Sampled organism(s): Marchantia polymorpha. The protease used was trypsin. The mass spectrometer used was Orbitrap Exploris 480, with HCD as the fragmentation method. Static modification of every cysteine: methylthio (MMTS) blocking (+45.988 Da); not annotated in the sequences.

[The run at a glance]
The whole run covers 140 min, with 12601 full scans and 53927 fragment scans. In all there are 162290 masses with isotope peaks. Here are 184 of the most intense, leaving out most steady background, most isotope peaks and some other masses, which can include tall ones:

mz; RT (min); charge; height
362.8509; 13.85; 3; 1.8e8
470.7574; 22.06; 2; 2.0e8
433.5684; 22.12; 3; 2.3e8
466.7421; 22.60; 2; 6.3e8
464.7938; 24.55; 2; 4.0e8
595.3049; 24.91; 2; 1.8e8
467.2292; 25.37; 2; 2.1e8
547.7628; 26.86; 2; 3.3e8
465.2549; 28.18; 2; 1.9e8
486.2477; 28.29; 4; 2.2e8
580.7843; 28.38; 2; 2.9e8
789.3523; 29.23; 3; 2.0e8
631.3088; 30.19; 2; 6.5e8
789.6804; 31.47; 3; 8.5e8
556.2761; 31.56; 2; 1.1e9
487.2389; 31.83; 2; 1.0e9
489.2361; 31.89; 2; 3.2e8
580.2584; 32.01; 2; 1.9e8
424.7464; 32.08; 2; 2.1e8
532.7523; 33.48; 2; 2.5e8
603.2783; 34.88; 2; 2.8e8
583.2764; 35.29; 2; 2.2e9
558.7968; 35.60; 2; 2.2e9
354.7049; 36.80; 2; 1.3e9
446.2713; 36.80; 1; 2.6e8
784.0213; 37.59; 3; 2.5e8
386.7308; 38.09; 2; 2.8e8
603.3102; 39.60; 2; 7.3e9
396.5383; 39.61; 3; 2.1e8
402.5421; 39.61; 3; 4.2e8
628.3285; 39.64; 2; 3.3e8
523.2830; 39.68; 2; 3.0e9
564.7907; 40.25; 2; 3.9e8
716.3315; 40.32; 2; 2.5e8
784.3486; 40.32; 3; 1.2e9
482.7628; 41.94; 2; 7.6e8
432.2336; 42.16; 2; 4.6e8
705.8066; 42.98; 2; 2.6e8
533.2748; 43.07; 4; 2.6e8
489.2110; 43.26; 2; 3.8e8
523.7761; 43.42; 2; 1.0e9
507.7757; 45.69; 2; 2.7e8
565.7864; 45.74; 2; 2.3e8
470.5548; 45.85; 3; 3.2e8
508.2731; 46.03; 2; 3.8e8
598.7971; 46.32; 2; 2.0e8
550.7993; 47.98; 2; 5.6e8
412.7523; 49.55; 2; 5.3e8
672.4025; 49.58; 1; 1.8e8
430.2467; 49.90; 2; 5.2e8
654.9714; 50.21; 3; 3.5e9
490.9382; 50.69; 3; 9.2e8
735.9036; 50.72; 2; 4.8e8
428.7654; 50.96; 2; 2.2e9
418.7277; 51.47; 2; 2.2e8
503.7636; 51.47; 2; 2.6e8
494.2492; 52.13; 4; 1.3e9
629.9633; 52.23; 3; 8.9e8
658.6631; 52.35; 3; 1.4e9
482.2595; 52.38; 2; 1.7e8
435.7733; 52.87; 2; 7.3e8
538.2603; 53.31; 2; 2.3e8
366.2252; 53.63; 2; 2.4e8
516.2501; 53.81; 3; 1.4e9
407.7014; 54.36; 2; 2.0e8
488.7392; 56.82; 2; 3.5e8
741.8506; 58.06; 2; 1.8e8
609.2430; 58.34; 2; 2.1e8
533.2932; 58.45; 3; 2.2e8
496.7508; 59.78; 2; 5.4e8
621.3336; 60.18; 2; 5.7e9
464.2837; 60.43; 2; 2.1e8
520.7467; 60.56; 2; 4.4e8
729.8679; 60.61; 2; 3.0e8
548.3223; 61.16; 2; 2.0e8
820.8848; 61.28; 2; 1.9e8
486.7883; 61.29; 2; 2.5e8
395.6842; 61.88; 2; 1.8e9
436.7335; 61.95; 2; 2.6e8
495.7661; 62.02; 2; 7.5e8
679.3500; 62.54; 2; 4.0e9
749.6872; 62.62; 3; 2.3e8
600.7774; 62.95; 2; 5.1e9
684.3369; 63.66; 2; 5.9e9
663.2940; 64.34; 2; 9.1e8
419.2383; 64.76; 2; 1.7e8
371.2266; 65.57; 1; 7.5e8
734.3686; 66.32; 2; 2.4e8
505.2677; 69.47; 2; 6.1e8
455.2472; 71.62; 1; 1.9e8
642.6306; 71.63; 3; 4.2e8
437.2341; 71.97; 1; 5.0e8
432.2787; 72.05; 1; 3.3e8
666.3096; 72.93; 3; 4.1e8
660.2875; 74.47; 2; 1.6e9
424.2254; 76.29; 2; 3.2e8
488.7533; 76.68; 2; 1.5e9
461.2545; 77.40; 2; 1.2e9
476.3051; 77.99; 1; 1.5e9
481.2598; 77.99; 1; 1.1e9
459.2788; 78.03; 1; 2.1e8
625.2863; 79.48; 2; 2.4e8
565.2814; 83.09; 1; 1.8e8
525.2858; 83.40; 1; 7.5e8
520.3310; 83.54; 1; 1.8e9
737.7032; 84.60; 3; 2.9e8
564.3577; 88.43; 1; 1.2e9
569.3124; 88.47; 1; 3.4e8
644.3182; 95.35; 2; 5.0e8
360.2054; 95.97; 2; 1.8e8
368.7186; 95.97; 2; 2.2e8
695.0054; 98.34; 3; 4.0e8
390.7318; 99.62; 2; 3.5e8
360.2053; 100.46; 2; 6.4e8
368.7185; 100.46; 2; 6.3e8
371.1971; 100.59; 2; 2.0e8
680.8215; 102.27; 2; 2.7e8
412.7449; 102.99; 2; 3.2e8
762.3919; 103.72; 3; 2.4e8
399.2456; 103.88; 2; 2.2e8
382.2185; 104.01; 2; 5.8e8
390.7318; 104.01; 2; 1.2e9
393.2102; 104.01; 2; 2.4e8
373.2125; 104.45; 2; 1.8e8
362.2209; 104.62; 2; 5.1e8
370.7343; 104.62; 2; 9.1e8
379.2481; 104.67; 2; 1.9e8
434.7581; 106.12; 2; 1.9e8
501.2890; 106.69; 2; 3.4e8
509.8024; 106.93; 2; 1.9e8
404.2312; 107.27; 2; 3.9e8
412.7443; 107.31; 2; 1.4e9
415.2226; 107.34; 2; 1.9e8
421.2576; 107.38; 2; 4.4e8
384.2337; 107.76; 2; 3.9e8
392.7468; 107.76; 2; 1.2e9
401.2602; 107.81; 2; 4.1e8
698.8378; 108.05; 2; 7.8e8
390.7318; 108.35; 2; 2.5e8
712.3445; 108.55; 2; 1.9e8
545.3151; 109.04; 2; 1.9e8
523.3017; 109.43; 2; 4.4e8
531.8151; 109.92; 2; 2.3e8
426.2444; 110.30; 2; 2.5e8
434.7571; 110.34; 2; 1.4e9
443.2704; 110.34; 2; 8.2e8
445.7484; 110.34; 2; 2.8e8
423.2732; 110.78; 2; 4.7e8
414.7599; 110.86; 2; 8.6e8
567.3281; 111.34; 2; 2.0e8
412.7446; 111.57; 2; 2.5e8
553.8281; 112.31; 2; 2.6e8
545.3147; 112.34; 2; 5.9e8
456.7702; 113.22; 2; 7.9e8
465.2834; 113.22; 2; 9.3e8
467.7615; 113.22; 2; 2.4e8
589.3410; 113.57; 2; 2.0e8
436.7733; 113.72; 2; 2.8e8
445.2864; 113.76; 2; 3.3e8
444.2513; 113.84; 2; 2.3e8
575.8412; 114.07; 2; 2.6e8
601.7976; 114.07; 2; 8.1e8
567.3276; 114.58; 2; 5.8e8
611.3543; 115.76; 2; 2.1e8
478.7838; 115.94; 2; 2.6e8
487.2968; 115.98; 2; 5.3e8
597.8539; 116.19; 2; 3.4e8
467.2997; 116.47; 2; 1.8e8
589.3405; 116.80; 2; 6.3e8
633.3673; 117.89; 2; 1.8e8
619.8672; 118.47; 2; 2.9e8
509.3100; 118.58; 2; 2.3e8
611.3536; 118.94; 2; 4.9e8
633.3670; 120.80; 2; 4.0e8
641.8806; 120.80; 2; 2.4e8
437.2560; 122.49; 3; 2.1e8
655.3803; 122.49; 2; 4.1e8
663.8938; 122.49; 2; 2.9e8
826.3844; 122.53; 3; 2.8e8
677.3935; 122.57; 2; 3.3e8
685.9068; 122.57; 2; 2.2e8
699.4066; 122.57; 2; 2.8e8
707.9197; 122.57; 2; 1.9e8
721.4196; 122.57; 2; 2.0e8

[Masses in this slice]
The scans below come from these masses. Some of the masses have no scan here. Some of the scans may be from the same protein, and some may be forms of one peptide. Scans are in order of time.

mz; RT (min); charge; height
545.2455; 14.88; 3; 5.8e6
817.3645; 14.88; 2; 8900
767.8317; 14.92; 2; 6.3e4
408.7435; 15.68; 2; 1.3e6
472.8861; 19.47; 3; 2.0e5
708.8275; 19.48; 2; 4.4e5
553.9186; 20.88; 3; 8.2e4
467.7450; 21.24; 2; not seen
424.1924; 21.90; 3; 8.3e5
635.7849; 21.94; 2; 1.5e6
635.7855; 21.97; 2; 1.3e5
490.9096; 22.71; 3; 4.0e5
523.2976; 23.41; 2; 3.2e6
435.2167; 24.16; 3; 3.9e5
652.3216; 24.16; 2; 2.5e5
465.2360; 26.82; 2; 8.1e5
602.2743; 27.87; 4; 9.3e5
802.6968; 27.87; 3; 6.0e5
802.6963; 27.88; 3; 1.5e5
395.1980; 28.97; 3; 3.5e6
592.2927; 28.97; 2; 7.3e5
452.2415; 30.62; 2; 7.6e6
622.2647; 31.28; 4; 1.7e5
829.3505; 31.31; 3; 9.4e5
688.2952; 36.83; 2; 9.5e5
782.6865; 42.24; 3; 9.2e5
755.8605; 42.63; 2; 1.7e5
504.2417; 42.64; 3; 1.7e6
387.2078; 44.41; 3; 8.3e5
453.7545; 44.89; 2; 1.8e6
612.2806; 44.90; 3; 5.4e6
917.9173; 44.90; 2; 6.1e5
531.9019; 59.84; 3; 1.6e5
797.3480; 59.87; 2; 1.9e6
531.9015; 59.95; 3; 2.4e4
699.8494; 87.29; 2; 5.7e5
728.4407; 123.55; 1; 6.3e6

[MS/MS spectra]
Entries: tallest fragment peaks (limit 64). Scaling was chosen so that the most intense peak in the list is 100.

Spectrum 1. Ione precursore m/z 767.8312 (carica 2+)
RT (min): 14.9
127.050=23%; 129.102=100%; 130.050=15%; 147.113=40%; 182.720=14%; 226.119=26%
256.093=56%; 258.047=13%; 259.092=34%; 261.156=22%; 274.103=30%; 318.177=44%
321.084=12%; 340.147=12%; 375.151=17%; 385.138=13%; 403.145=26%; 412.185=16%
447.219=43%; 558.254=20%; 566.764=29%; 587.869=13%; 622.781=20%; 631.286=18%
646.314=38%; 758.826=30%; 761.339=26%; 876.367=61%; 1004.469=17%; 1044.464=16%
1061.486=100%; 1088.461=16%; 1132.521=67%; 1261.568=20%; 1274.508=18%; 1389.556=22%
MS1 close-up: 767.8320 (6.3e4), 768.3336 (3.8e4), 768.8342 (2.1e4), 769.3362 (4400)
Peptide matches:
1) GSEEAGKDDAQEGNK - very strong
Fragment annotation: y1 147.113; y2 261.156; y3 318.177; y4 447.219; y6 646.314; y7 761.339; y8 876.367; y9 1004.469; y10 1061.486; y11 1132.521; y11++ 566.764; y12 1261.568; y12++ 631.286; b3 274.103; b4 403.145; b13 1274.508; y1-H2O 129.102; y5-NH3 558.254; y10-NH3 1044.464; b2-H2O 127.050; b3-H2O 256.093; b4-H2O 385.138; a4 375.151; p-H2O++ 758.826; EE internal 259.092

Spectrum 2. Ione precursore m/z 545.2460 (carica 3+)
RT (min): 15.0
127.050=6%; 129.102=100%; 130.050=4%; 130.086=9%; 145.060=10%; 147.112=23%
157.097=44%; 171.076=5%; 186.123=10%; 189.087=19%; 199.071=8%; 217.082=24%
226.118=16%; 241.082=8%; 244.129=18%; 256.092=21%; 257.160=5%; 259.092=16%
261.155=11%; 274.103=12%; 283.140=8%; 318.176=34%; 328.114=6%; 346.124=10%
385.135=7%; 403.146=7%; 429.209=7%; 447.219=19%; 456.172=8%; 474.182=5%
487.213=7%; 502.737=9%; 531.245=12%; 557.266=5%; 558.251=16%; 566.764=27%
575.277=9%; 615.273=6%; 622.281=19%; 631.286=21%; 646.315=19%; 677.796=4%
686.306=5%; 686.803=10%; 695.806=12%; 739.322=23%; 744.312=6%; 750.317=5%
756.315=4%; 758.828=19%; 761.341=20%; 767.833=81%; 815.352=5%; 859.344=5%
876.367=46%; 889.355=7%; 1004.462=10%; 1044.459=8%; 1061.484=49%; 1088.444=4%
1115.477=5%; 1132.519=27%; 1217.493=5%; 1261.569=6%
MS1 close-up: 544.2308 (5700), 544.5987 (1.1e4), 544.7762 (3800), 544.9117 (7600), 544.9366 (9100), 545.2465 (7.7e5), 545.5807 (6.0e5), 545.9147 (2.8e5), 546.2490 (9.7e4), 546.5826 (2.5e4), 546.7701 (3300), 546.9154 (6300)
Compared with scan 1, the neutral mass is about 99.07 Da heavier. Shared peaks include that scan's y7, y8, y9, y10, y11, y11++, y12 and y12++.
Peptide matches:
1) VGSEEAGKDDAQEGNK - very strong
Fragment annotation: y1 147.112; y2 261.155; y3 318.176; y4 447.219; y5 575.277; y6 646.315; y7 761.341; y8 876.367; y9 1004.462; y9++ 502.737; y10 1061.484; y10++ 531.245; y11 1132.519; y11++ 566.764; y12 1261.569; y12++ 631.286; y13++ 695.806; y14++ 739.322; y15++ 767.833; b2 157.097; b3 244.129; b15++ 744.312; y1-NH3 130.086; y4-H2O 429.209; y5-H2O 557.266; y5-NH3 558.251; y8-NH3 859.344; y10-NH3 1044.459; y12-H2O++ 622.281; y13-H2O++ 686.803; y15-H2O++ 758.828; b3-H2O 226.118; a2 129.102; GS-H2O internal 127.050; GS internal 145.060; GK internal 186.123; SE-CO internal 189.087; SE-H2O internal 199.071; SE internal 217.082; EE-H2O internal 241.082; GSE-H2O internal 256.092; AGK internal 257.160; EE internal 259.092; GSE internal 274.103; SEE-H2O internal 328.114; SEE internal 346.124; GSEE internal 403.146

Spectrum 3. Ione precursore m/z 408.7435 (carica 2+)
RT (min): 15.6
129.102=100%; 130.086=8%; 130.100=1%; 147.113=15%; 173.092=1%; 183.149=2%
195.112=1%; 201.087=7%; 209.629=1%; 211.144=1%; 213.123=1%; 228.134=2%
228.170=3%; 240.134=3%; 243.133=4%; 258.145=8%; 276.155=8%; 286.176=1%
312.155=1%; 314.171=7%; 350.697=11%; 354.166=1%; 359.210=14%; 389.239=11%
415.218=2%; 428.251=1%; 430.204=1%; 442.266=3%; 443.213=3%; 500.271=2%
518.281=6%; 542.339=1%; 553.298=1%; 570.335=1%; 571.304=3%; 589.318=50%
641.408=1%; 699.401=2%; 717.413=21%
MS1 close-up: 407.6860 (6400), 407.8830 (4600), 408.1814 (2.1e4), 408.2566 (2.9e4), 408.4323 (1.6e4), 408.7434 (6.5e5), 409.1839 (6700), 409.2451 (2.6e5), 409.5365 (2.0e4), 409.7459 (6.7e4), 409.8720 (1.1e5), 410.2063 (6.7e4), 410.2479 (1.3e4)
Peptide matches:
1) VKAELEK - strong
2) VKAEIEK - very weak
Fragment annotation for the leading candidate: y1 147.113; y2 276.155; y3 389.239; y4 518.281; y5 589.318; y6 717.413; y6++ 359.210; b2 228.170; b4 428.251; y1-H2O 129.102; y1-NH3 130.086; y2-H2O 258.145; y4-H2O 500.271; y5-H2O 571.304; y6-H2O 699.401; y6-NH3++ 350.697; b2-NH3 211.144; AE-CO internal 173.092; AE internal 201.087; EL internal 243.133; AEL internal 314.171; KAEL internal 442.266; AELE internal 443.213

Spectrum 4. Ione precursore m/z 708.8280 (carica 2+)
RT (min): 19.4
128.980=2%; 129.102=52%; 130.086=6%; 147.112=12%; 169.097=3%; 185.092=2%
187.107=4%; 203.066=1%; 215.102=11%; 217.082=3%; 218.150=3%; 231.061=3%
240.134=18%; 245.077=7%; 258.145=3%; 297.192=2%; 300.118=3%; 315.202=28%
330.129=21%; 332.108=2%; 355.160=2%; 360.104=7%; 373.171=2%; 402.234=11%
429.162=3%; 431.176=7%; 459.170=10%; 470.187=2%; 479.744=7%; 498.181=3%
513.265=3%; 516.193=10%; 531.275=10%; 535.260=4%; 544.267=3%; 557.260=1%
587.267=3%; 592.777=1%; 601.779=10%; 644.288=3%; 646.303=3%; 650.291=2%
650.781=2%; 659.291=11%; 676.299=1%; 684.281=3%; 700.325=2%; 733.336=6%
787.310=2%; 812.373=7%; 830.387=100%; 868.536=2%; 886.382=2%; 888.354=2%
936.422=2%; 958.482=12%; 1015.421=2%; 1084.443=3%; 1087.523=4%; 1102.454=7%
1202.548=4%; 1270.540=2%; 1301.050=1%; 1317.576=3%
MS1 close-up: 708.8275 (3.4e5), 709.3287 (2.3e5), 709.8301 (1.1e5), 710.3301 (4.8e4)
Peptide matches:
1) VDDEKPSDESPAK - very strong
Fragment annotation: y1 147.112; y2 218.150; y3 315.202; y4 402.234; y5 531.275; y6 646.303; y7 733.336; y8 830.387; y9 958.482; y9++ 479.744; y10 1087.523; y10++ 544.267; y11 1202.548; y11++ 601.779; y12 1317.576; y12++ 659.291; b2 215.102; b3 330.129; b4 459.170; b5 587.267; b8 886.382; b9 1015.421; b10 1102.454; b12 1270.540; y1-H2O 129.102; y1-NH3 130.086; y3-H2O 297.192; y5-H2O 513.265; y8-H2O 812.373; y10-H2O++ 535.260; y11-H2O++ 592.777; y12-H2O++ 650.291; y12-NH3++ 650.781; b10-H2O 1084.443; a2 187.107; a4 431.176; PA internal 169.097; PS internal 185.092; SD internal 203.066; ES internal 217.082; DD internal 231.061; EK-H2O internal 240.134; DE internal 245.077; EK internal 258.145; PSD internal 300.118; SDE internal 332.108; DEK-H2O internal 355.160; DDE internal 360.104; DEK internal 373.171; PSDE internal 429.162; PSDES internal 516.193

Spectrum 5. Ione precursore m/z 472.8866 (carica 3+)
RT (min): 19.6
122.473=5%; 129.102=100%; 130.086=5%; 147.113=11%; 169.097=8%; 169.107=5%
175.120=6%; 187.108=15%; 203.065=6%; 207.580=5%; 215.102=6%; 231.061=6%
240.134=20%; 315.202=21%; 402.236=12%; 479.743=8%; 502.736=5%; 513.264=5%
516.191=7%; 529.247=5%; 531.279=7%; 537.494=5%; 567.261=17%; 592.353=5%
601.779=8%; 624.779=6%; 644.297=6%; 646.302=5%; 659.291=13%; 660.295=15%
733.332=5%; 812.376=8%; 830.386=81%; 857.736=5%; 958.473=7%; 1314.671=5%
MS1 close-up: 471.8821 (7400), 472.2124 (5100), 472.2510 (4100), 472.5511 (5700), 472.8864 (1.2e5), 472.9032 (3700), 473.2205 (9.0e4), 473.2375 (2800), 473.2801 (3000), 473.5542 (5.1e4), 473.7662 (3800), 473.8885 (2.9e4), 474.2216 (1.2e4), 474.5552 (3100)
Same neutral mass as scan 4, at another charge and at about the same time. Recurring here: that scan's y5, y6, y7, y8, y9, y9++, y11++ and y12++.
Peptide matches:
1) VDDEKPSDESPAK - very strong
Fragment annotation: y1 147.113; y3 315.202; y4 402.236; y5 531.279; y6 646.302; y7 733.332; y8 830.386; y9 958.473; y9++ 479.743; y11++ 601.779; y12++ 659.291; b2 215.102; y1-H2O 129.102; y1-NH3 130.086; y5-H2O 513.264; y8-H2O 812.376; a2 187.108; PA internal 169.097; SD internal 203.065; DD internal 231.061; PSDES internal 516.191

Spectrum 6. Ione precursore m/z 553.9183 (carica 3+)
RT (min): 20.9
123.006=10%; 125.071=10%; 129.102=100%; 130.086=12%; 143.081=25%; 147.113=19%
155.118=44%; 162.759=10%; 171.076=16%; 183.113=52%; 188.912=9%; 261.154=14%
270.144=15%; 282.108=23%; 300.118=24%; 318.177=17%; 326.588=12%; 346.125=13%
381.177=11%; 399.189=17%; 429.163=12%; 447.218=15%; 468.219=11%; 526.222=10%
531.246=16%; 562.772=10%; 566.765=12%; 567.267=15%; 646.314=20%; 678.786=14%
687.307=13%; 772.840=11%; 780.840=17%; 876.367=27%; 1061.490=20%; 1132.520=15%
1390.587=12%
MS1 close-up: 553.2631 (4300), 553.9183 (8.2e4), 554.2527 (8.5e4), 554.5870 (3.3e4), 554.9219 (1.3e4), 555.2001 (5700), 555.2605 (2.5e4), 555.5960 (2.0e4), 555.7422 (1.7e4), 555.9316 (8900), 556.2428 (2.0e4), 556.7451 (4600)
Compared with scan 2, this peptide measures about 26.02 Da heavier. The peaks in common include scan 2's y3, y4, y6, y8, y10, y10++, y11 and y11++. Moved by the same mass: scan 2's b2 to 183.113, b3 to 270.144.
Peptide matches:
1) [+26.0157]-VGSEEAGKDDAQEGNK - moderate
Fragment annotation: y1 147.113; y2 261.154; y3 318.177; y4 447.218; y6 646.314; y7++ 381.177; y8 876.367; y10 1061.490; y10++ 531.246; y11 1132.520; y11++ 566.765; b2 183.113; b3 270.144; b4 399.189; y1-H2O 129.102; y1-NH3 130.086; a2 155.118; SEE internal 346.125; y11++ iso1 567.267

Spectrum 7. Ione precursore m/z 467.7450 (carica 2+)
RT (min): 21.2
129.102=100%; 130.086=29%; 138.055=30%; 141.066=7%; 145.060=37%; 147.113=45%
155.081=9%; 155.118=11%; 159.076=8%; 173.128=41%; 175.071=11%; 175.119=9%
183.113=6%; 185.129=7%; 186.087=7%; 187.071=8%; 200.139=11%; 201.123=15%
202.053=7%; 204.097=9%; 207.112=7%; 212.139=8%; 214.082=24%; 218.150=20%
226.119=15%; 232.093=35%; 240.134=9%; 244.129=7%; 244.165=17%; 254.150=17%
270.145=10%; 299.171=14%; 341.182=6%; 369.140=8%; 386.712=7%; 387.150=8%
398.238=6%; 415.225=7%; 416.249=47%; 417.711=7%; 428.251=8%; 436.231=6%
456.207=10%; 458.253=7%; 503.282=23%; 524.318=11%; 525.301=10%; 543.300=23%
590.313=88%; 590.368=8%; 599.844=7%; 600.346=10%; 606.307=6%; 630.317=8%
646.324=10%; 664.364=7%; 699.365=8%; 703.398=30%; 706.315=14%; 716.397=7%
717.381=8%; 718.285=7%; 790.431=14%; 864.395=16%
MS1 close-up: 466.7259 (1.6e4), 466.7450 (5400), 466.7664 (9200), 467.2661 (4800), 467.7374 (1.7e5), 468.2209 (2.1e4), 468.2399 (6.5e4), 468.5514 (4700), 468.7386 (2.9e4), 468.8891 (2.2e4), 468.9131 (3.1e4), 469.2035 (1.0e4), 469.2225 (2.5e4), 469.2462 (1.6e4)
Peptide matches:
1) SGSLSSPTAK - very strong
Fragment annotation: y1 147.113; y2 218.150; y4 416.249; y5 503.282; y6 590.313; y7 703.398; y8 790.431; b2 145.060; b3 232.093; y1-H2O 129.102; y1-NH3 130.086; y2-H2O 200.139; y2-NH3 201.123; y4-H2O 398.238; y8-H2O++ 386.712; y9-H2O++ 415.225; b3-H2O 214.082; a3 204.097; SS internal 175.071; PTA internal 270.145

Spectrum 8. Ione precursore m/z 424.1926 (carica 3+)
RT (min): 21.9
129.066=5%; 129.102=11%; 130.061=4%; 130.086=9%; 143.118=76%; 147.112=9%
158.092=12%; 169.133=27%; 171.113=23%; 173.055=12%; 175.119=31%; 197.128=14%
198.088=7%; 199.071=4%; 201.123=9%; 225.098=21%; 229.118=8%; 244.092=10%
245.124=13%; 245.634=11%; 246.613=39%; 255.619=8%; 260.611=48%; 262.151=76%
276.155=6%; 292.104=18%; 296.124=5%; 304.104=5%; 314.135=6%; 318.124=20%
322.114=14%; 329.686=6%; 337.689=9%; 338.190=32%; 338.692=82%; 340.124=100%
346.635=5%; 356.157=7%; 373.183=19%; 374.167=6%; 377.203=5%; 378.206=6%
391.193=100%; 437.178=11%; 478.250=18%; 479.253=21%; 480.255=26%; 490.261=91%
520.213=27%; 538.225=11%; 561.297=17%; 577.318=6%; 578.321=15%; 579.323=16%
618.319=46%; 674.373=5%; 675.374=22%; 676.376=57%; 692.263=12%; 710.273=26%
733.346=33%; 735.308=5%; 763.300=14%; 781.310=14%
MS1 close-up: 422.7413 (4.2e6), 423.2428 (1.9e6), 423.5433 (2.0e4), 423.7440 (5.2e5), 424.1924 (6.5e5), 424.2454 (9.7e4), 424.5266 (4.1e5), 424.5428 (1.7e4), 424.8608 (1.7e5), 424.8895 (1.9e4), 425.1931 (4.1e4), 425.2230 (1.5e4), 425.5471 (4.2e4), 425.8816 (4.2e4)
Peptide matches:
1) HSDPTDGAVESR - very strong
Fragment annotation: y1 175.119; y2 262.151; y3 391.193; y4 490.261; y4++ 245.634; y5 561.297; y6 618.319; y7 733.346; b2 225.098; b3 340.124; b4 437.178; b5 538.225; b7 710.273; b8 781.310; y1-NH3 158.092; y2-NH3 245.124; y3-H2O 373.183; y3-NH3 374.167; b3-H2O 322.114; b5-H2O 520.213; b5-H2O++ 260.611; b6-H2O++ 318.124; b7-H2O 692.263; b7-H2O++ 346.635; b8-H2O 763.300; GA internal 129.066; AV-CO internal 143.118; AV internal 171.113; DG internal 173.055; VE-CO internal 201.123; VE internal 229.118; DGA internal 244.092; DPT-H2O internal 296.124; DPT internal 314.135

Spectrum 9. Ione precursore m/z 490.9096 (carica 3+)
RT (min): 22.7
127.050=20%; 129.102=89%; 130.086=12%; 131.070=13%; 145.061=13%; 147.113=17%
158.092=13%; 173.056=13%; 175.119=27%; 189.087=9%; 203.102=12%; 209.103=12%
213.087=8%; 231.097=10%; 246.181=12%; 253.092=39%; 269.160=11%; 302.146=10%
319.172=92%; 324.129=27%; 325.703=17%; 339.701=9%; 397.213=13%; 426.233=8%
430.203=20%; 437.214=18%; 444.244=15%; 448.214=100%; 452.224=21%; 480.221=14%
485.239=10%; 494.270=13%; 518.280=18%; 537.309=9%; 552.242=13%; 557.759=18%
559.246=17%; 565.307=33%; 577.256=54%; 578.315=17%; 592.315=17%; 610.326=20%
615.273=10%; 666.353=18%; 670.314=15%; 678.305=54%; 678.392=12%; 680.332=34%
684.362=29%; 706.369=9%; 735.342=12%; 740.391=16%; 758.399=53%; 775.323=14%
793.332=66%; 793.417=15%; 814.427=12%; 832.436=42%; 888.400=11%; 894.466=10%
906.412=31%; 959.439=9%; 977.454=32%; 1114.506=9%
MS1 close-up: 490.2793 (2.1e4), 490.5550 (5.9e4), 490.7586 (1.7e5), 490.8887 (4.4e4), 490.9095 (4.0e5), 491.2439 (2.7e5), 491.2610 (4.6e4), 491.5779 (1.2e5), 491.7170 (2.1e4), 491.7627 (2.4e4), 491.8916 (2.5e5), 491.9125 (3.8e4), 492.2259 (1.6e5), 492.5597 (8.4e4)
Peptide matches:
1) IKDHALDTEEGSR - very strong
Fragment annotation: y1 175.119; y3 319.172; y4 448.214; y5 577.256; y6 678.305; y7 793.332; y8 906.412; y9 977.454; y10 1114.506; y10++ 557.759; y11++ 615.273; b4 494.270; b5 565.307; b6 678.392; b6++ 339.701; b7 793.417; b7++ 397.213; b8 894.466; y1-NH3 158.092; y3-NH3 302.146; y4-H2O 430.203; y5-H2O 559.246; y7-H2O 775.323; y8-H2O 888.400; y9-H2O 959.439; y9-H2O++ 480.221; y12-H2O++ 670.314; a5 537.309; p-NH3+++ 485.239; GS-H2O internal 127.050; GS internal 145.061; TE-CO internal 203.102; HA internal 209.103; TE-H2O internal 213.087; TE internal 231.097; DH internal 253.092; DHA internal 324.129; DHAL internal 437.214; KDHA internal 452.224

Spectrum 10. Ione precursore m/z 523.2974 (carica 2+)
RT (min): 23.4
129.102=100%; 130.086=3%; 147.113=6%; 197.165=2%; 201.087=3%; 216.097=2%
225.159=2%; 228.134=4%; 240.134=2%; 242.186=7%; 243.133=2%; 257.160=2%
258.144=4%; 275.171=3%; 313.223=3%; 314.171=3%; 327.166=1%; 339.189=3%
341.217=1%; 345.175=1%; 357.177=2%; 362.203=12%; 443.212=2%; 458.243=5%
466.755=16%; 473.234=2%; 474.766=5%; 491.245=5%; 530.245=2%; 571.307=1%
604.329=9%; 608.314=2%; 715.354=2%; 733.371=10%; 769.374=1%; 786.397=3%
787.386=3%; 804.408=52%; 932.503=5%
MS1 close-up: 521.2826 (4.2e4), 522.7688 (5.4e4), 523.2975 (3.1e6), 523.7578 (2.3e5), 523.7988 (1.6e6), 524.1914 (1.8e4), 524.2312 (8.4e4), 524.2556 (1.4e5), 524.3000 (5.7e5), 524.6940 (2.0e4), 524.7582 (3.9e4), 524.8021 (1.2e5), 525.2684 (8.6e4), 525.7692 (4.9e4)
Peptide matches:
1) LKAELESQK - very strong
Fragment annotation: y1 147.113; y2 275.171; y3 362.203; y4 491.245; y5 604.329; y6 733.371; y7 804.408; y8 932.503; y8++ 466.755; b2 242.186; b3 313.223; y1-H2O 129.102; y1-NH3 130.086; y2-H2O 257.160; y2-NH3 258.144; y3-NH3 345.175; y4-H2O 473.234; y6-H2O 715.354; y7-H2O 786.397; y7-NH3 787.386; y8-NH3++ 458.243; b2-NH3 225.159; AE internal 201.087; SQ internal 216.097; EL internal 243.133; AEL internal 314.171; AELE internal 443.212

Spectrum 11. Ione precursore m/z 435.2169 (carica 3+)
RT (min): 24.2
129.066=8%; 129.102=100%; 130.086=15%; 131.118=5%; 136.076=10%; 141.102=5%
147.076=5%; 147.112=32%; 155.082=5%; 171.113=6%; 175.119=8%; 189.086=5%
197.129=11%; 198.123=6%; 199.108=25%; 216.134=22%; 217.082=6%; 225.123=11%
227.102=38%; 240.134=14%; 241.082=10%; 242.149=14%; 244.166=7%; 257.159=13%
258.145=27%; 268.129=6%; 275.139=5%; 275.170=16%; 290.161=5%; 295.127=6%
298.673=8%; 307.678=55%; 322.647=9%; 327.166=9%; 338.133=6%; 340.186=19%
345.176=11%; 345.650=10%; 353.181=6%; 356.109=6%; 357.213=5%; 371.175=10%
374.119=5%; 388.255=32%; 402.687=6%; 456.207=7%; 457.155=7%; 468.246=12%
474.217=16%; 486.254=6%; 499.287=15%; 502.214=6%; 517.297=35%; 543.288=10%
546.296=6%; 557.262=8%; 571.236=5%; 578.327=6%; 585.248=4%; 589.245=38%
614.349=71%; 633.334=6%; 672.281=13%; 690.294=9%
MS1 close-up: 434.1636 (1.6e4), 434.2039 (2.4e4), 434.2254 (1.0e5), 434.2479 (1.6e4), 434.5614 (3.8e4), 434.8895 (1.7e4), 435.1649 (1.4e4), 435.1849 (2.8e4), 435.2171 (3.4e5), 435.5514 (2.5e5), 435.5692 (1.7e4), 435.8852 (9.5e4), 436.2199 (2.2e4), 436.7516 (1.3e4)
Peptide matches:
1) SKEEDTPELQK - very strong
Fragment annotation: y1 147.112; y2 275.170; y3 388.255; y4 517.297; y5 614.349; y5++ 307.678; b2 216.134; b3 345.176; b4 474.217; b5 589.245; b5++ 295.127; b6 690.294; b6++ 345.650; y1-H2O 129.102; y1-NH3 130.086; y2-H2O 257.159; y2-NH3 258.145; y4-H2O 499.287; y5-H2O++ 298.673; b2-H2O 198.123; b2-NH3 199.108; b3-H2O 327.166; b4-H2O 456.207; b5-H2O 571.236; b6-H2O 672.281; DT-CO internal 189.086; DT internal 217.082; PE internal 227.102; LQ internal 242.149; PEL internal 340.186; EED-H2O internal 356.109; EED internal 374.119; PELQ internal 468.246; KEED internal 502.214

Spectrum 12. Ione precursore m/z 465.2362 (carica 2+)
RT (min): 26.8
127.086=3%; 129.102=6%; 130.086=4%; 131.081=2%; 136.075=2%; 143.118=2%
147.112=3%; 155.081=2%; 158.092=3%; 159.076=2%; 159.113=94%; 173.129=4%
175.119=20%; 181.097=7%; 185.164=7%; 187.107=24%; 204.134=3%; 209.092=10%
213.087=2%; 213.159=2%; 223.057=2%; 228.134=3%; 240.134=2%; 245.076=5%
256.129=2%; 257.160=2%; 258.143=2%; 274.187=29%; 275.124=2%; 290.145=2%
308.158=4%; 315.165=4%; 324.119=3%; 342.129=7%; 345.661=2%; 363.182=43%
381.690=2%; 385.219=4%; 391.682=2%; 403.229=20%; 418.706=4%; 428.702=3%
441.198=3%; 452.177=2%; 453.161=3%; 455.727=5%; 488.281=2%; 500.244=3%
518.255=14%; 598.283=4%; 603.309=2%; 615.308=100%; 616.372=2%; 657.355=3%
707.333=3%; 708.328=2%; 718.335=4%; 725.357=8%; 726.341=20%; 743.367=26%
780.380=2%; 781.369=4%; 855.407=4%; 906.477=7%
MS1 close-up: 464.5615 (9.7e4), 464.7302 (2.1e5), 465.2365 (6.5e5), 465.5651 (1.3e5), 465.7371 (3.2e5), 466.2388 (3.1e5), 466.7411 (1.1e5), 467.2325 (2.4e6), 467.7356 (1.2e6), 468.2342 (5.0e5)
Peptide matches:
1) SVQPDEVR - very strong
Fragment annotation: y1 175.119; y2 274.187; y3 403.229; y4 518.255; y5 615.308; y5++ 308.158; y6 743.367; b2 187.107; b3 315.165; y1-NH3 158.092; y2-NH3 257.160; y3-H2O 385.219; y4-H2O 500.244; y5-NH3 598.283; y6-H2O 725.357; y6-NH3 726.341; y6-H2O++ 363.182; a2 159.113; PD internal 213.087; VQ internal 228.134; DE internal 245.076; PDE-H2O internal 324.119; PDE internal 342.129; PDEV internal 441.198

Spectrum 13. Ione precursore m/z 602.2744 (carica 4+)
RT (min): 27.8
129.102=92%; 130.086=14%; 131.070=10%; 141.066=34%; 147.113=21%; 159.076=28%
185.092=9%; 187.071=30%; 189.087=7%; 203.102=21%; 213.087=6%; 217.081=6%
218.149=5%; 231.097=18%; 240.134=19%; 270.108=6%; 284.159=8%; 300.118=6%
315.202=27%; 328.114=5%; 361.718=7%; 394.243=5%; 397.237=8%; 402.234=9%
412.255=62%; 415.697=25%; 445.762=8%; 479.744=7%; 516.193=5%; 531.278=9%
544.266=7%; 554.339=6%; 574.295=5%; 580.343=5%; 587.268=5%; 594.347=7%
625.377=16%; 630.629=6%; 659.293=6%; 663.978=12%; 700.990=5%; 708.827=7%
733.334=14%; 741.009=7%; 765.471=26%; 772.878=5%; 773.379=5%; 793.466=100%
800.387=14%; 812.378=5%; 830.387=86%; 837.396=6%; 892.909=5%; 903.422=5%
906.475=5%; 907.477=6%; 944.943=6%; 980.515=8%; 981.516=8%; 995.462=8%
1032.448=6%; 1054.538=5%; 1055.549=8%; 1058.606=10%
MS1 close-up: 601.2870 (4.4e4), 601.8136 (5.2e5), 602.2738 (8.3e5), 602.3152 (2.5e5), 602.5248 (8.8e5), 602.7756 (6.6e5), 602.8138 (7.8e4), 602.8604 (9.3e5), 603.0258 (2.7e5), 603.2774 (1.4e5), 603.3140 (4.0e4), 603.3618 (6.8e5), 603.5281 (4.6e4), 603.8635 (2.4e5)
Against scan 4, the neutral mass is about 989.43 Da heavier. The peaks in common include that scan's y3, y4, y5, y7, y8, y9++, y10++ and y12++.
Peptide matches:
1) ADTETSQEKVDDEKPSDESPAK - very strong
Fragment annotation: y1 147.113; y2 218.149; y3 315.202; y4 402.234; y5 531.278; y7 733.334; y8 830.387; y8++ 415.697; y9++ 479.744; y10++ 544.266; y12++ 659.293; y13++ 708.827; y14++ 772.878; y15++ 837.396; y17++ 944.943; y18++ 995.462; y18+++ 663.978; b2 187.071; y1-H2O 129.102; y1-NH3 130.086; y8-H2O 812.378; y16-NH3++ 892.909; b3-H2O 270.108; a2 159.076; PSD internal 300.118; PSDES internal 516.193; y14++ iso1 773.379
Another precursor seems to contribute: RVVAQAPAPPAK (2+, m/z 602.86): y4 412.255; b5 554.339; y6 580.343; b6 625.377; b8 793.466; b11 1058.606

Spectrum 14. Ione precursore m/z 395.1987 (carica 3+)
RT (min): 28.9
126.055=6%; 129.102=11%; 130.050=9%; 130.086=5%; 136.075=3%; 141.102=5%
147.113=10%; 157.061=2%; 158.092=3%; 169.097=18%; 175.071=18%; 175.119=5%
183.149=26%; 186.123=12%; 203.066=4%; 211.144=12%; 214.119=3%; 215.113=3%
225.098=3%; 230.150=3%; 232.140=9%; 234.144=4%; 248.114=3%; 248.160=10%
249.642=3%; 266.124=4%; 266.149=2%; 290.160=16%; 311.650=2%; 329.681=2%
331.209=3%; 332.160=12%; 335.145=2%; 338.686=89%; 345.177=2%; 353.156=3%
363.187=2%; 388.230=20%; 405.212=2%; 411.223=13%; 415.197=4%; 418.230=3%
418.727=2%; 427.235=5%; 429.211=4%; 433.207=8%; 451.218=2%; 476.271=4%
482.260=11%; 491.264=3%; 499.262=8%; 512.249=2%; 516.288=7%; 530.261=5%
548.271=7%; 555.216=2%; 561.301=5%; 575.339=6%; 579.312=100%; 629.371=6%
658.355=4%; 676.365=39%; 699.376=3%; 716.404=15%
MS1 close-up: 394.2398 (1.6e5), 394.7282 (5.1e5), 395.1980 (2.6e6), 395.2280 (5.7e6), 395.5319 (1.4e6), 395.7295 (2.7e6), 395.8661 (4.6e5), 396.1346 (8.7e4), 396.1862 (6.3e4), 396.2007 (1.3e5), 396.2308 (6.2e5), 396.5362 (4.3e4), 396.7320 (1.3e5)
Peptide matches:
1) DSGAHSLQGVGR - very strong
Fragment annotation: y1 175.119; y2 232.140; y3 331.209; y4 388.230; y5 516.288; y6 629.371; y7 716.404; y8++ 427.235; y10++ 491.264; b2 203.066; b6 555.216; y1-NH3 158.092; y2-NH3 215.113; y5-NH3 499.262; y7-NH3 699.376; y8-H2O++ 418.230; y10-H2O++ 482.260; a2 175.071; GVG internal 214.119; GAH internal 266.124; SGAH internal 353.156

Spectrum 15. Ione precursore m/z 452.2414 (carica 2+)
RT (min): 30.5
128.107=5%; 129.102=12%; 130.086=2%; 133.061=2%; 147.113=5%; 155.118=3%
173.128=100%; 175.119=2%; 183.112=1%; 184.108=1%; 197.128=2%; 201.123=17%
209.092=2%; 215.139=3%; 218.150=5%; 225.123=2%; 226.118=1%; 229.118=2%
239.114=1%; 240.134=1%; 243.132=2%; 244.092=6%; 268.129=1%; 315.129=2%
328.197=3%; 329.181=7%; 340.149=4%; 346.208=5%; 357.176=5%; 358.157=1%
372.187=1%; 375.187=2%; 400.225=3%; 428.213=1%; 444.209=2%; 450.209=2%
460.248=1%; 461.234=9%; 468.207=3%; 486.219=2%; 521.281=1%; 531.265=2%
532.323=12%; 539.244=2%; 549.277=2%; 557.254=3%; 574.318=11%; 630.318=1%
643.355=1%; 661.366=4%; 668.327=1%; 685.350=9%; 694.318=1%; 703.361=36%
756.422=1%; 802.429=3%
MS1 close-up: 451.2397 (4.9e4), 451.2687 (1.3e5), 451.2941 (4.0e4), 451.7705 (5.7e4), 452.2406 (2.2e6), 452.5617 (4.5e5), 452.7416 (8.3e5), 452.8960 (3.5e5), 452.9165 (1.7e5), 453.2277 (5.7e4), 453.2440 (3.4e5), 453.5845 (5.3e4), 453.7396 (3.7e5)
Peptide matches:
1) TVELDQAK - very strong
Fragment annotation: y1 147.113; y2 218.150; y3 346.208; y4 461.234; y5 574.318; y6 703.361; y7 802.429; b2 201.123; y1-H2O 129.102; y1-NH3 130.086; y3-H2O 328.197; y3-NH3 329.181; y4-NH3 444.209; y6-H2O 685.350; b2-H2O 183.112; b6-H2O 668.327; a2 173.128; EL-CO internal 215.139; EL-H2O internal 225.123; VE internal 229.118; EL internal 243.132; DQ internal 244.092; DQA internal 315.129; LDQ internal 357.176; LDQA internal 428.213; ELDQ internal 486.219

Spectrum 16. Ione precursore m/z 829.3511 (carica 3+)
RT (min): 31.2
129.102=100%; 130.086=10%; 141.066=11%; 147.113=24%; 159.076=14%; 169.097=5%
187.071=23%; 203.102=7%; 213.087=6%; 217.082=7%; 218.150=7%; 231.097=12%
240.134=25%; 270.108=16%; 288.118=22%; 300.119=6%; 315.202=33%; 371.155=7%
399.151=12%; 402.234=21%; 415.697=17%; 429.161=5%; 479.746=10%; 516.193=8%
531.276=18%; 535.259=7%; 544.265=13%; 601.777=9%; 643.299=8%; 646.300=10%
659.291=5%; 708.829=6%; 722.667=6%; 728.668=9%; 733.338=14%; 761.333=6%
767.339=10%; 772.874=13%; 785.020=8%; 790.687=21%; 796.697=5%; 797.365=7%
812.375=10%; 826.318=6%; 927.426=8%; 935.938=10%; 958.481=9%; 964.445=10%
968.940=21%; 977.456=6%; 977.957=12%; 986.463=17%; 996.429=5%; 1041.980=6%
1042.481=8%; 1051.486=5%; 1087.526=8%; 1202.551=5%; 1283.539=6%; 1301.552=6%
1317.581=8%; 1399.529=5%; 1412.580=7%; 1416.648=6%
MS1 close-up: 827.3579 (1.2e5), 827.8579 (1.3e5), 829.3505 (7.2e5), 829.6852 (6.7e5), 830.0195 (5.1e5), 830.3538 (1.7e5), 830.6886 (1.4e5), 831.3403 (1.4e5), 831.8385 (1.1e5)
Relative to scan 13, the neutral mass is about 79.96 Da heavier. The peaks in common include that scan's y5, y7, y8++, y9++, y10++, y12++, y13++ and y14++.
Peptide matches:
1) ADTETS[+79.9663]QEKVDDEKPSDESPAK - strong
Fragment annotation: y1 147.113; y2 218.150; y3 315.202; y4 402.234; y5 531.276; y6 646.300; y7 733.338; y8++ 415.697; y9 958.481; y9++ 479.746; y10 1087.526; y10++ 544.265; y11 1202.551; y11++ 601.777; y12 1317.581; y12++ 659.291; y13 1416.648; y13++ 708.829; y14++ 772.874; b2 187.071; b3 288.118; b12 1399.529; y1-H2O 129.102; y1-NH3 130.086; y8-H2O 812.375; y10-H2O++ 535.259; y17-H3PO4++ 935.938; y18-H3PO4++ 986.463; b3-H2O 270.108; b4-H2O 399.151; b12-H3PO4 1301.552; a2 159.076; p-H3PO4+++ 796.697; PA internal 169.097; TE-CO internal 203.102; TE-H2O internal 213.087; DT internal 217.082; TE internal 231.097; PSD internal 300.119; PSDE internal 429.161; PSDES internal 516.193

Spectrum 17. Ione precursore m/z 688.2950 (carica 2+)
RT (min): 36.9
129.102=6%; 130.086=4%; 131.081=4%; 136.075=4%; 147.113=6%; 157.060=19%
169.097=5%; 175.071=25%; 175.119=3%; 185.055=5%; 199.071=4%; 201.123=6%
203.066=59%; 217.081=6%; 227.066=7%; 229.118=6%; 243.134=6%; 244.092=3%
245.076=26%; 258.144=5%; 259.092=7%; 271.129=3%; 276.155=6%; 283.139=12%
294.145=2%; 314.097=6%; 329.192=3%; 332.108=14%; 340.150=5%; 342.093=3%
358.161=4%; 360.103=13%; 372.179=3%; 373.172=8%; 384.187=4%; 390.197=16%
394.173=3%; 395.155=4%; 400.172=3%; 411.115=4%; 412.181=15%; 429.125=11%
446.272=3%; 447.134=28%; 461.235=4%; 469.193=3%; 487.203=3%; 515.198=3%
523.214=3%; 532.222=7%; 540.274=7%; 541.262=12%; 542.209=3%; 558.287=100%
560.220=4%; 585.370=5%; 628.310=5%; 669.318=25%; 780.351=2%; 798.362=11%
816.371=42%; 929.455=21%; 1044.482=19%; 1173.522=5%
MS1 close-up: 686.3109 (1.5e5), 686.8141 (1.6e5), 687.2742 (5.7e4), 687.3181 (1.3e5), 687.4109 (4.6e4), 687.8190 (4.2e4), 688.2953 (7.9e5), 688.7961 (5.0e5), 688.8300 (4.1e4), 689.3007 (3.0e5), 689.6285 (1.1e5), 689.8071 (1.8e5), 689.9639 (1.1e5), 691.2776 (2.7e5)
Peptide matches:
1) SDEDLEEPANEK - very strong
Fragment annotation: y1 147.113; y2 276.155; y3 390.197; y4 461.235; y5 558.287; y7 816.371; y8 929.455; y9 1044.482; y10 1173.522; b2 203.066; b3 332.108; b4 447.134; b5 560.220; y1-H2O 129.102; y1-NH3 130.086; y2-H2O 258.144; y3-NH3 373.172; y5-H2O 540.274; y5-NH3 541.262; y6-H2O 669.318; y7-H2O 798.362; y7-NH3++ 400.172; b2-H2O 185.055; b3-H2O 314.097; b4-H2O 429.125; b5-H2O 542.209; a2 175.071; a5 532.222; PA internal 169.097; DL-CO internal 201.123; DE-CO internal 217.081; DE-H2O internal 227.066; DL internal 229.118; LE internal 243.134; NE internal 244.092; DE internal 245.076; EE internal 259.092; PAN internal 283.139; EDL-H2O internal 340.150; DED-H2O internal 342.093; EDL internal 358.161; DED internal 360.103; EPAN internal 412.181; EDLE internal 487.203

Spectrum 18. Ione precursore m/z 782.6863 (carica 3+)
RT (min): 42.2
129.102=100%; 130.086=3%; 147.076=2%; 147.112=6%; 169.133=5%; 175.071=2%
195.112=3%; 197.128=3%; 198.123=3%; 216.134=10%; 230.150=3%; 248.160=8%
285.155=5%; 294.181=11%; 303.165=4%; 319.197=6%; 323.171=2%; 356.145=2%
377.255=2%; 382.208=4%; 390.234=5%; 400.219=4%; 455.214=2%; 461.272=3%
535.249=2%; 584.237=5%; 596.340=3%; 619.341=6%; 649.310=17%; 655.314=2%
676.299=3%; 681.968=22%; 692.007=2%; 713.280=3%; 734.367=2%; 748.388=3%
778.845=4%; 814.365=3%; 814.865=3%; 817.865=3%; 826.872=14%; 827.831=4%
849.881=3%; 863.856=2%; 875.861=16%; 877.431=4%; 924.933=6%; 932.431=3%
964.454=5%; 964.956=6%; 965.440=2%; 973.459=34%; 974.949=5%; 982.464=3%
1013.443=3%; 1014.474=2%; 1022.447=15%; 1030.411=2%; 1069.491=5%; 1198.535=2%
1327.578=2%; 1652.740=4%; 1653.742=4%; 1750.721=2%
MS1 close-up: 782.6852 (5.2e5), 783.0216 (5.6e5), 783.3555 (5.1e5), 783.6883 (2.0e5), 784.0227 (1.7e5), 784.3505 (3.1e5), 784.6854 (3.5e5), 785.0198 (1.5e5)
Peptide matches:
1) SSKPPVPEEVEHS[+79.9663]EDSAAAATK - strong
Fragment annotation: y1 147.112; y2 248.160; y3 319.197; y4 390.234; y5 461.272; y7 619.341; y8 734.367; y10 1030.411; y11++ 584.237; y16 1750.721; y16++ 875.861; y19++ 1022.447; y19+++ 681.968; b2 175.071; b3 303.165; b4 400.219; b6 596.340; y1-H2O 129.102; y1-NH3 130.086; y2-H2O 230.150; y10-H3PO4 932.431; y11-H3PO4 1069.491; y11-H3PO4++ 535.249; y12-H3PO4 1198.535; y13-H3PO4++ 649.310; y16-H3PO4 1652.740; y16-H3PO4++ 826.872; y18-H3PO4++ 924.933; y19-H3PO4++ 973.459; y19-H2O++ 1013.443; b3-H2O 285.155; b4-H2O 382.208; b19-H3PO4++ 965.440; a2 147.076; PV-CO internal 169.133; PP internal 195.112; PV internal 197.128; SK-H2O internal 198.123; SK internal 216.134; PPV internal 294.181; PEE internal 356.145; VPEE internal 455.214; y16-H3PO4 iso1 1653.742

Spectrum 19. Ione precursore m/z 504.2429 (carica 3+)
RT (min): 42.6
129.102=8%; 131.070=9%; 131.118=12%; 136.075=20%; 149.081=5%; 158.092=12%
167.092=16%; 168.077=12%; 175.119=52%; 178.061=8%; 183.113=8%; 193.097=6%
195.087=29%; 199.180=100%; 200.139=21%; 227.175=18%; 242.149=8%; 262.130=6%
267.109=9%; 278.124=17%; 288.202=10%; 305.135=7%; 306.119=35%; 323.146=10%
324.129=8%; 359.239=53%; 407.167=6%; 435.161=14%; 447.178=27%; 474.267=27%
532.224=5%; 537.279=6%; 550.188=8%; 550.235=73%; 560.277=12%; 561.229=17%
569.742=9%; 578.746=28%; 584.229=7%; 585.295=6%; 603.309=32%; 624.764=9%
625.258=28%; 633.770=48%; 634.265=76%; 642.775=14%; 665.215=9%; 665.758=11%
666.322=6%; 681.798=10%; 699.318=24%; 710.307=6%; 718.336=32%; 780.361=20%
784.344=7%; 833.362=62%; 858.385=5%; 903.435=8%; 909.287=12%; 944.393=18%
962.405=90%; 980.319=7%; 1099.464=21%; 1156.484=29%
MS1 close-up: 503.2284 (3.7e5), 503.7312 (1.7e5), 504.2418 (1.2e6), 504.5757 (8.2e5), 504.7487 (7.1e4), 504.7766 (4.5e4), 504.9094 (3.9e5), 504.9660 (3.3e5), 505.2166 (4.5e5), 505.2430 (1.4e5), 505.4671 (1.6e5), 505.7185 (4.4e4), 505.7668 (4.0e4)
Peptide matches:
1) LLQGHEDDEDAIR - very strong
Fragment annotation: y1 175.119; y2 288.202; y3 359.239; y4 474.267; y5 603.309; y6 718.336; y7 833.362; y8 962.405; y9 1099.464; y9++ 550.235; y10 1156.484; y10++ 578.746; y11++ 642.775; y12++ 699.318; b2 227.175; y1-NH3 158.092; y5-H2O 585.295; y8-H2O 944.393; y10-H2O++ 569.742; y11-H2O++ 633.770; y11-NH3++ 634.265; a2 199.180; GH-CO internal 167.092; GH internal 195.087; LQ internal 242.149; HE internal 267.109; GHE-H2O internal 306.119; QGH internal 323.146; GHE internal 324.129

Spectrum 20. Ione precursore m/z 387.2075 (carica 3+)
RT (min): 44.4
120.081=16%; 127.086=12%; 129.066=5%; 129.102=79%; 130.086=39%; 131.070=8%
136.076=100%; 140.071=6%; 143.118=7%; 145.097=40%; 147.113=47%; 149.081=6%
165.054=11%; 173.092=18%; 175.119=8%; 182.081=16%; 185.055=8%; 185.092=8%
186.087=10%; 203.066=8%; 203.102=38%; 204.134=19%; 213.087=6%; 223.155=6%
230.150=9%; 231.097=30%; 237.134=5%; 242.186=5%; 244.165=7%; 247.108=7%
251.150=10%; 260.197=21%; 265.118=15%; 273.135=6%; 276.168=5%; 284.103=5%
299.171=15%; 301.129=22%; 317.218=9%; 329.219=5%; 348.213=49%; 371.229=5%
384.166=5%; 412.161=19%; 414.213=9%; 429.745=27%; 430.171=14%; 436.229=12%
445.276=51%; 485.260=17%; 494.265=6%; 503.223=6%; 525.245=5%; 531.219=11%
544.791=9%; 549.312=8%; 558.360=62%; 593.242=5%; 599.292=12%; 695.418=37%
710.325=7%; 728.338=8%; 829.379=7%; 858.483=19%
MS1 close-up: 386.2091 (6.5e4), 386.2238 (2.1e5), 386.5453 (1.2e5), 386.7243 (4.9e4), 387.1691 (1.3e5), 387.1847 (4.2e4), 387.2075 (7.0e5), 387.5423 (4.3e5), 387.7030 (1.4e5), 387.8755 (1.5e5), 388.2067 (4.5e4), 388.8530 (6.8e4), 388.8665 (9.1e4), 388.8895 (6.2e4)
Peptide matches:
1) ATEYHLGQLK - very strong
Fragment annotation: y1 147.113; y2 260.197; y4 445.276; y5 558.360; y6 695.418; y6++ 348.213; y7 858.483; y7++ 429.745; y8++ 494.265; y9++ 544.791; b2 173.092; y1-H2O 129.102; y1-NH3 130.086; y2-H2O 242.186; y3-NH3 371.229; y8-H2O++ 485.260; a2 145.097; GQ internal 186.087; TE-CO internal 203.102; TE-H2O internal 213.087; HL-CO internal 223.155; TE internal 231.097; HL internal 251.150; YH-CO internal 273.135; LGQ internal 299.171; YH internal 301.129; EYH-H2O internal 412.161; YHL internal 414.213; EYH internal 430.171; HLGQ internal 436.229; TEYH internal 531.219; immonium Y 136.076

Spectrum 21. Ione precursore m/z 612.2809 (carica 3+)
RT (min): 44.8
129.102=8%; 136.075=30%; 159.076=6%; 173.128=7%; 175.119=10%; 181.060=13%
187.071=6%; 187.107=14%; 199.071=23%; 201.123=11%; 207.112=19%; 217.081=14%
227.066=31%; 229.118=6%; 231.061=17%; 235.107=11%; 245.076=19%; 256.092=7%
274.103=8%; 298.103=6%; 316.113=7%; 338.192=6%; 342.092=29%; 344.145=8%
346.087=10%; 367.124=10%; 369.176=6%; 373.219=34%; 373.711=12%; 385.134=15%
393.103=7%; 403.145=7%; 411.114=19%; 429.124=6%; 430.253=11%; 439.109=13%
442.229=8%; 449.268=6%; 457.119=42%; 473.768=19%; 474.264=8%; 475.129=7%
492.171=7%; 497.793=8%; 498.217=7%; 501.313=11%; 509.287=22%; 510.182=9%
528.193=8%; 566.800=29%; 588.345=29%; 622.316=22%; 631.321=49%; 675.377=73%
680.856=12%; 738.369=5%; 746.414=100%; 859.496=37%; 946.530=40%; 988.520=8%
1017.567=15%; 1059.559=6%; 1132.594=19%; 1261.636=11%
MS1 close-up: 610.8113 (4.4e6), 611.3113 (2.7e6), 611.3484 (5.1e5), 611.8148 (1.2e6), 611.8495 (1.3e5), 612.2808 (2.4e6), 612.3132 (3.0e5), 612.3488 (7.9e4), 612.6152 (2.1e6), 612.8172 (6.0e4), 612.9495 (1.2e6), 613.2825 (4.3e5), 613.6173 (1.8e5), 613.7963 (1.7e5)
Peptide matches:
1) EDDDVEDASLASSKPTR - very strong
Fragment annotation: y1 175.119; y3 373.219; y4 501.313; y5 588.345; y6 675.377; y6++ 338.192; y7 746.414; y7++ 373.711; y8 859.496; y8++ 430.253; y9 946.530; y9++ 473.768; y10 1017.567; y10++ 509.287; y11 1132.594; y11++ 566.800; y12 1261.636; y12++ 631.321; y13++ 680.856; y14++ 738.369; b2 245.076; b4 475.129; y12-H2O++ 622.316; b2-H2O 227.066; b3-H2O 342.092; b4-H2O 457.119; a2 217.081; AS internal 159.076; SL-CO internal 173.128; DA internal 187.071; SL internal 201.123; VE internal 229.118; DD internal 231.061; DAS-H2O internal 256.092; DAS internal 274.103; EDA-H2O internal 298.103; EDA internal 316.113; DVE internal 344.145; DDD internal 346.087; EDAS internal 403.145

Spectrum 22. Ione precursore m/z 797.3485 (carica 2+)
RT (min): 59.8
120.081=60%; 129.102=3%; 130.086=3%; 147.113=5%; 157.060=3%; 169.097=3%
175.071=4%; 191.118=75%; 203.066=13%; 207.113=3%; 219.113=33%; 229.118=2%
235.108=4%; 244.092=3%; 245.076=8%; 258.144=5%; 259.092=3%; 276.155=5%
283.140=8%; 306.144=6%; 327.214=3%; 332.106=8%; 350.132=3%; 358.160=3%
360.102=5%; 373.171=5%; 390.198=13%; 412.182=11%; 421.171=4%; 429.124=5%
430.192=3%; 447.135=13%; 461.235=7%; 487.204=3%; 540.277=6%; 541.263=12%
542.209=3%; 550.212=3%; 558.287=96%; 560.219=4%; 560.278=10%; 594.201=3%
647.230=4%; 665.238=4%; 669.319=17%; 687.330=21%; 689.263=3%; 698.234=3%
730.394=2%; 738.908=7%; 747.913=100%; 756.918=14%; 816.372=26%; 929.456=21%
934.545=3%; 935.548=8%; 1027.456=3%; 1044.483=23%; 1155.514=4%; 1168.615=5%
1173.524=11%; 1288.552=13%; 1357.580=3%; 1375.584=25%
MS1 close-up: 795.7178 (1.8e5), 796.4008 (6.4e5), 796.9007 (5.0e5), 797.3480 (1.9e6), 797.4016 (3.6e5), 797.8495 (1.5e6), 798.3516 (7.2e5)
Compared with scan 17, this peptide measures about 218.11 Da heavier. The peaks in common include that scan's y2, y3, y4, y5, y7, y8, y9 and y10. Shifted by that mass: that scan's b2 to 421.171 (b4 here), b3 to 550.212 (b5 here), b4 to 665.238 (b6 here).
Peptide matches:
1) AFSDEDLEEPANEK - very strong
Fragment annotation: y1 147.113; y2 276.155; y3 390.198; y4 461.235; y5 558.287; y6 687.330; y7 816.372; y8 929.456; y9 1044.483; y10 1173.524; y11 1288.552; y12 1375.584; b2 219.113; b3 306.144; b4 421.171; b5 550.212; b6 665.238; y1-H2O 129.102; y1-NH3 130.086; y2-H2O 258.144; y3-NH3 373.171; y5-H2O 540.277; y5-NH3 541.263; y6-H2O 669.319; y9-NH3 1027.456; y10-H2O 1155.514; y12-H2O 1357.580; b6-H2O 647.230; a2 191.118; PA internal 169.097; SD-CO internal 175.071; SD internal 203.066; FS-CO internal 207.113; DL internal 229.118; FS internal 235.108; NE internal 244.092; DE internal 245.076; EE internal 259.092; PAN internal 283.140; SDE internal 332.106; FSD internal 350.132; EDL internal 358.160; DED internal 360.102; EPAN internal 412.182; SDED internal 447.135; EDLE internal 487.204; immonium F 120.081

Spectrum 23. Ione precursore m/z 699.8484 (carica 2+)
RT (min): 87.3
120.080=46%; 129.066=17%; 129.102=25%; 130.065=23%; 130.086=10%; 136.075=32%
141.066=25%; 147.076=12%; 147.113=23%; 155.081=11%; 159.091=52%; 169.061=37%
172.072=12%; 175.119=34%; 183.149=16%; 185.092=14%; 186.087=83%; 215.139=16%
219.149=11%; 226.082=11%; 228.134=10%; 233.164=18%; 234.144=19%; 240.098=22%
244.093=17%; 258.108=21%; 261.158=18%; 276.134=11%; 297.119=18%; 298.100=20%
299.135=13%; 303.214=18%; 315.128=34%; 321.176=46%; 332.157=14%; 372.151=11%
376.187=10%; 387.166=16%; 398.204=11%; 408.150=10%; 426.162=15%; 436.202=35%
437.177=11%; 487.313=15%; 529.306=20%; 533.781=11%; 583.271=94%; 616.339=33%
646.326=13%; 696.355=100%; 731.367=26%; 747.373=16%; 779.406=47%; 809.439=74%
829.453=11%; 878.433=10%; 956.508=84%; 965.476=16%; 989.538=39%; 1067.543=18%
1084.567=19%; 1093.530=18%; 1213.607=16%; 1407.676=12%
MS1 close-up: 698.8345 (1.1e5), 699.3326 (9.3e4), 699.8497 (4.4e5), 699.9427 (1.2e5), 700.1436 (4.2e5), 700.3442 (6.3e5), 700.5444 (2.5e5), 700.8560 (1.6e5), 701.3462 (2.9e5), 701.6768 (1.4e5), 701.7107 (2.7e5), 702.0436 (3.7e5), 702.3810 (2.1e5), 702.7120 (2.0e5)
Peptide matches:
1) ANEQFIIFDSSK - very strong
Fragment annotation: y1 147.113; y2 234.144; y3 321.176; y4 436.202; y5 583.271; y6 696.355; y7 809.439; y8 956.508; y9 1084.567; y10 1213.607; b2 186.087; b3 315.128; y1-H2O 129.102; y1-NH3 130.086; y9-NH3 1067.543; y9-H2O++ 533.781; b2-NH3 169.061; b3-H2O 297.119; b3-NH3 298.100; b4-NH3 426.162; NE-H2O internal 226.082; FI-CO internal 233.164; EQ-H2O internal 240.098; NE internal 244.093; EQ internal 258.108; FI internal 261.158; QF internal 276.134; NEQ internal 372.151; IFD internal 376.187; immonium F 120.080

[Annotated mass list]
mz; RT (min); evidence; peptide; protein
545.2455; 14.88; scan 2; VGSEEAGKDDAQEGNK; Tudor domain-containing protein (A0AAF6B0I8)
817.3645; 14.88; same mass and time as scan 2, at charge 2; VGSEEAGKDDAQEGNK; Tudor domain-containing protein (A0AAF6B0I8)
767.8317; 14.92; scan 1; GSEEAGKDDAQEGNK; Tudor domain-containing protein (A0AAF6B0I8)
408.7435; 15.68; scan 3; VKAELEK; Tudor domain-containing protein (A0AAF6B0I8)
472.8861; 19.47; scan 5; VDDEKPSDESPAK; Tudor domain-containing protein (A0AAF6B0I8)
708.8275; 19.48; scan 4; VDDEKPSDESPAK; Tudor domain-containing protein (A0AAF6B0I8)
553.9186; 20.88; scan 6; [+26.0157]-VGSEEAGKDDAQEGNK (uncertain); Tudor domain-containing protein (A0AAF6B0I8), if the peptide is right
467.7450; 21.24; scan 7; SGSLSSPTAK; Tudor domain-containing protein (A0AAF6B0I8)
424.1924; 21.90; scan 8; HSDPTDGAVESR; Tudor domain-containing protein (A0AAF6B0I8)
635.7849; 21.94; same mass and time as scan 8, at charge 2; HSDPTDGAVESR; Tudor domain-containing protein (A0AAF6B0I8)
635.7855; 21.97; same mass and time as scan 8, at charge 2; HSDPTDGAVESR; Tudor domain-containing protein (A0AAF6B0I8)
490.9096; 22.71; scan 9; IKDHALDTEEGSR; Tetratricopeptide repeat-containing protein (A0AAF6BQS7)
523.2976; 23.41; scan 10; LKAELESQK; Tudor domain-containing protein (A0AAF6B0I8)
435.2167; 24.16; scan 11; SKEEDTPELQK; Tudor domain-containing protein (A0AAF6B0I8)
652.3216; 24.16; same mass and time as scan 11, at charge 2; SKEEDTPELQK; Tudor domain-containing protein (A0AAF6B0I8)
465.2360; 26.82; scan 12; SVQPDEVR; Uncharacterized protein (A0AAF6B882)
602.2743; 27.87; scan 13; ADTETSQEKVDDEKPSDESPAK; Tudor domain-containing protein (A0AAF6B0I8)
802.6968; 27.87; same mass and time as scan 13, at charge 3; ADTETSQEKVDDEKPSDESPAK; Tudor domain-containing protein (A0AAF6B0I8)
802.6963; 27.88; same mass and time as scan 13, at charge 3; ADTETSQEKVDDEKPSDESPAK; Tudor domain-containing protein (A0AAF6B0I8)
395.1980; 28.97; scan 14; DSGAHSLQGVGR; Tudor domain-containing protein (A0AAF6B0I8)
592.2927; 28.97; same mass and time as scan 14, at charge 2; DSGAHSLQGVGR; Tudor domain-containing protein (A0AAF6B0I8)
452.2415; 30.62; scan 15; TVELDQAK; Tudor domain-containing protein (A0AAF6B0I8)
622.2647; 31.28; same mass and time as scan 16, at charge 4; ADTETS[+79.9663]QEKVDDEKPSDESPAK; Tudor domain-containing protein (A0AAF6B0I8)
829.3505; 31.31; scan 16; ADTETS[+79.9663]QEKVDDEKPSDESPAK; Tudor domain-containing protein (A0AAF6B0I8)
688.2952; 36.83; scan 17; SDEDLEEPANEK; Tudor domain-containing protein (A0AAF6B0I8)
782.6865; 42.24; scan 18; SSKPPVPEEVEHS[+79.9663]EDSAAAATK; Tudor domain-containing protein (A0AAF6B0I8)
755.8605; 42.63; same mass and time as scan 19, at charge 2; LLQGHEDDEDAIR; Uncharacterized protein (A0AAF6B882)
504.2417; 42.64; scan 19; LLQGHEDDEDAIR; Uncharacterized protein (A0AAF6B882)
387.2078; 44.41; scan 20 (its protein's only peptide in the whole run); ATEYHLGQLK; OBG-type G domain-containing protein (A0A176VNV6) (rests on one peptide)
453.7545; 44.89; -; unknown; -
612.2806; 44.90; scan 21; EDDDVEDASLASSKPTR; Tudor domain-containing protein (A0AAF6B0I8)
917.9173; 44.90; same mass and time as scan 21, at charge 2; EDDDVEDASLASSKPTR; Tudor domain-containing protein (A0AAF6B0I8)
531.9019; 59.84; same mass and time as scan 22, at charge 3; AFSDEDLEEPANEK; Tudor domain-containing protein (A0AAF6B0I8)
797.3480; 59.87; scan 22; AFSDEDLEEPANEK; Tudor domain-containing protein (A0AAF6B0I8)
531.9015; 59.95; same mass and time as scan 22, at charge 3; AFSDEDLEEPANEK; Tudor domain-containing protein (A0AAF6B0I8)
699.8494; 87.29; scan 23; ANEQFIIFDSSK; Tudor domain-containing protein (A0AAF6B0I8)
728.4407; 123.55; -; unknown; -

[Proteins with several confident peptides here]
- Scans 1, 2, 3, 4, 5, 7, 8, 10, 11, 13, 14, 15, 16, 17, 18, 21, 22 and 23: 16 peptides of Tudor domain-containing protein (Mp_3g13850, A0AAF6B0I8). These scans cover residues 511-521, 1175-1203, 1243-1264, 1309-1324, 1412-1423, 1479-1490, 1497-1506, 1520-1533, 1674-1682, 1699-1705, 1770-1777 and 1816-1837 of its 1900 residues. Scan 6 may belong here too.
- Scans 12 and 19: 2 peptides of Uncharacterized protein (Mp_4g09780, A0AAF6B882). These scans cover residues 476-496 of its 499 residues.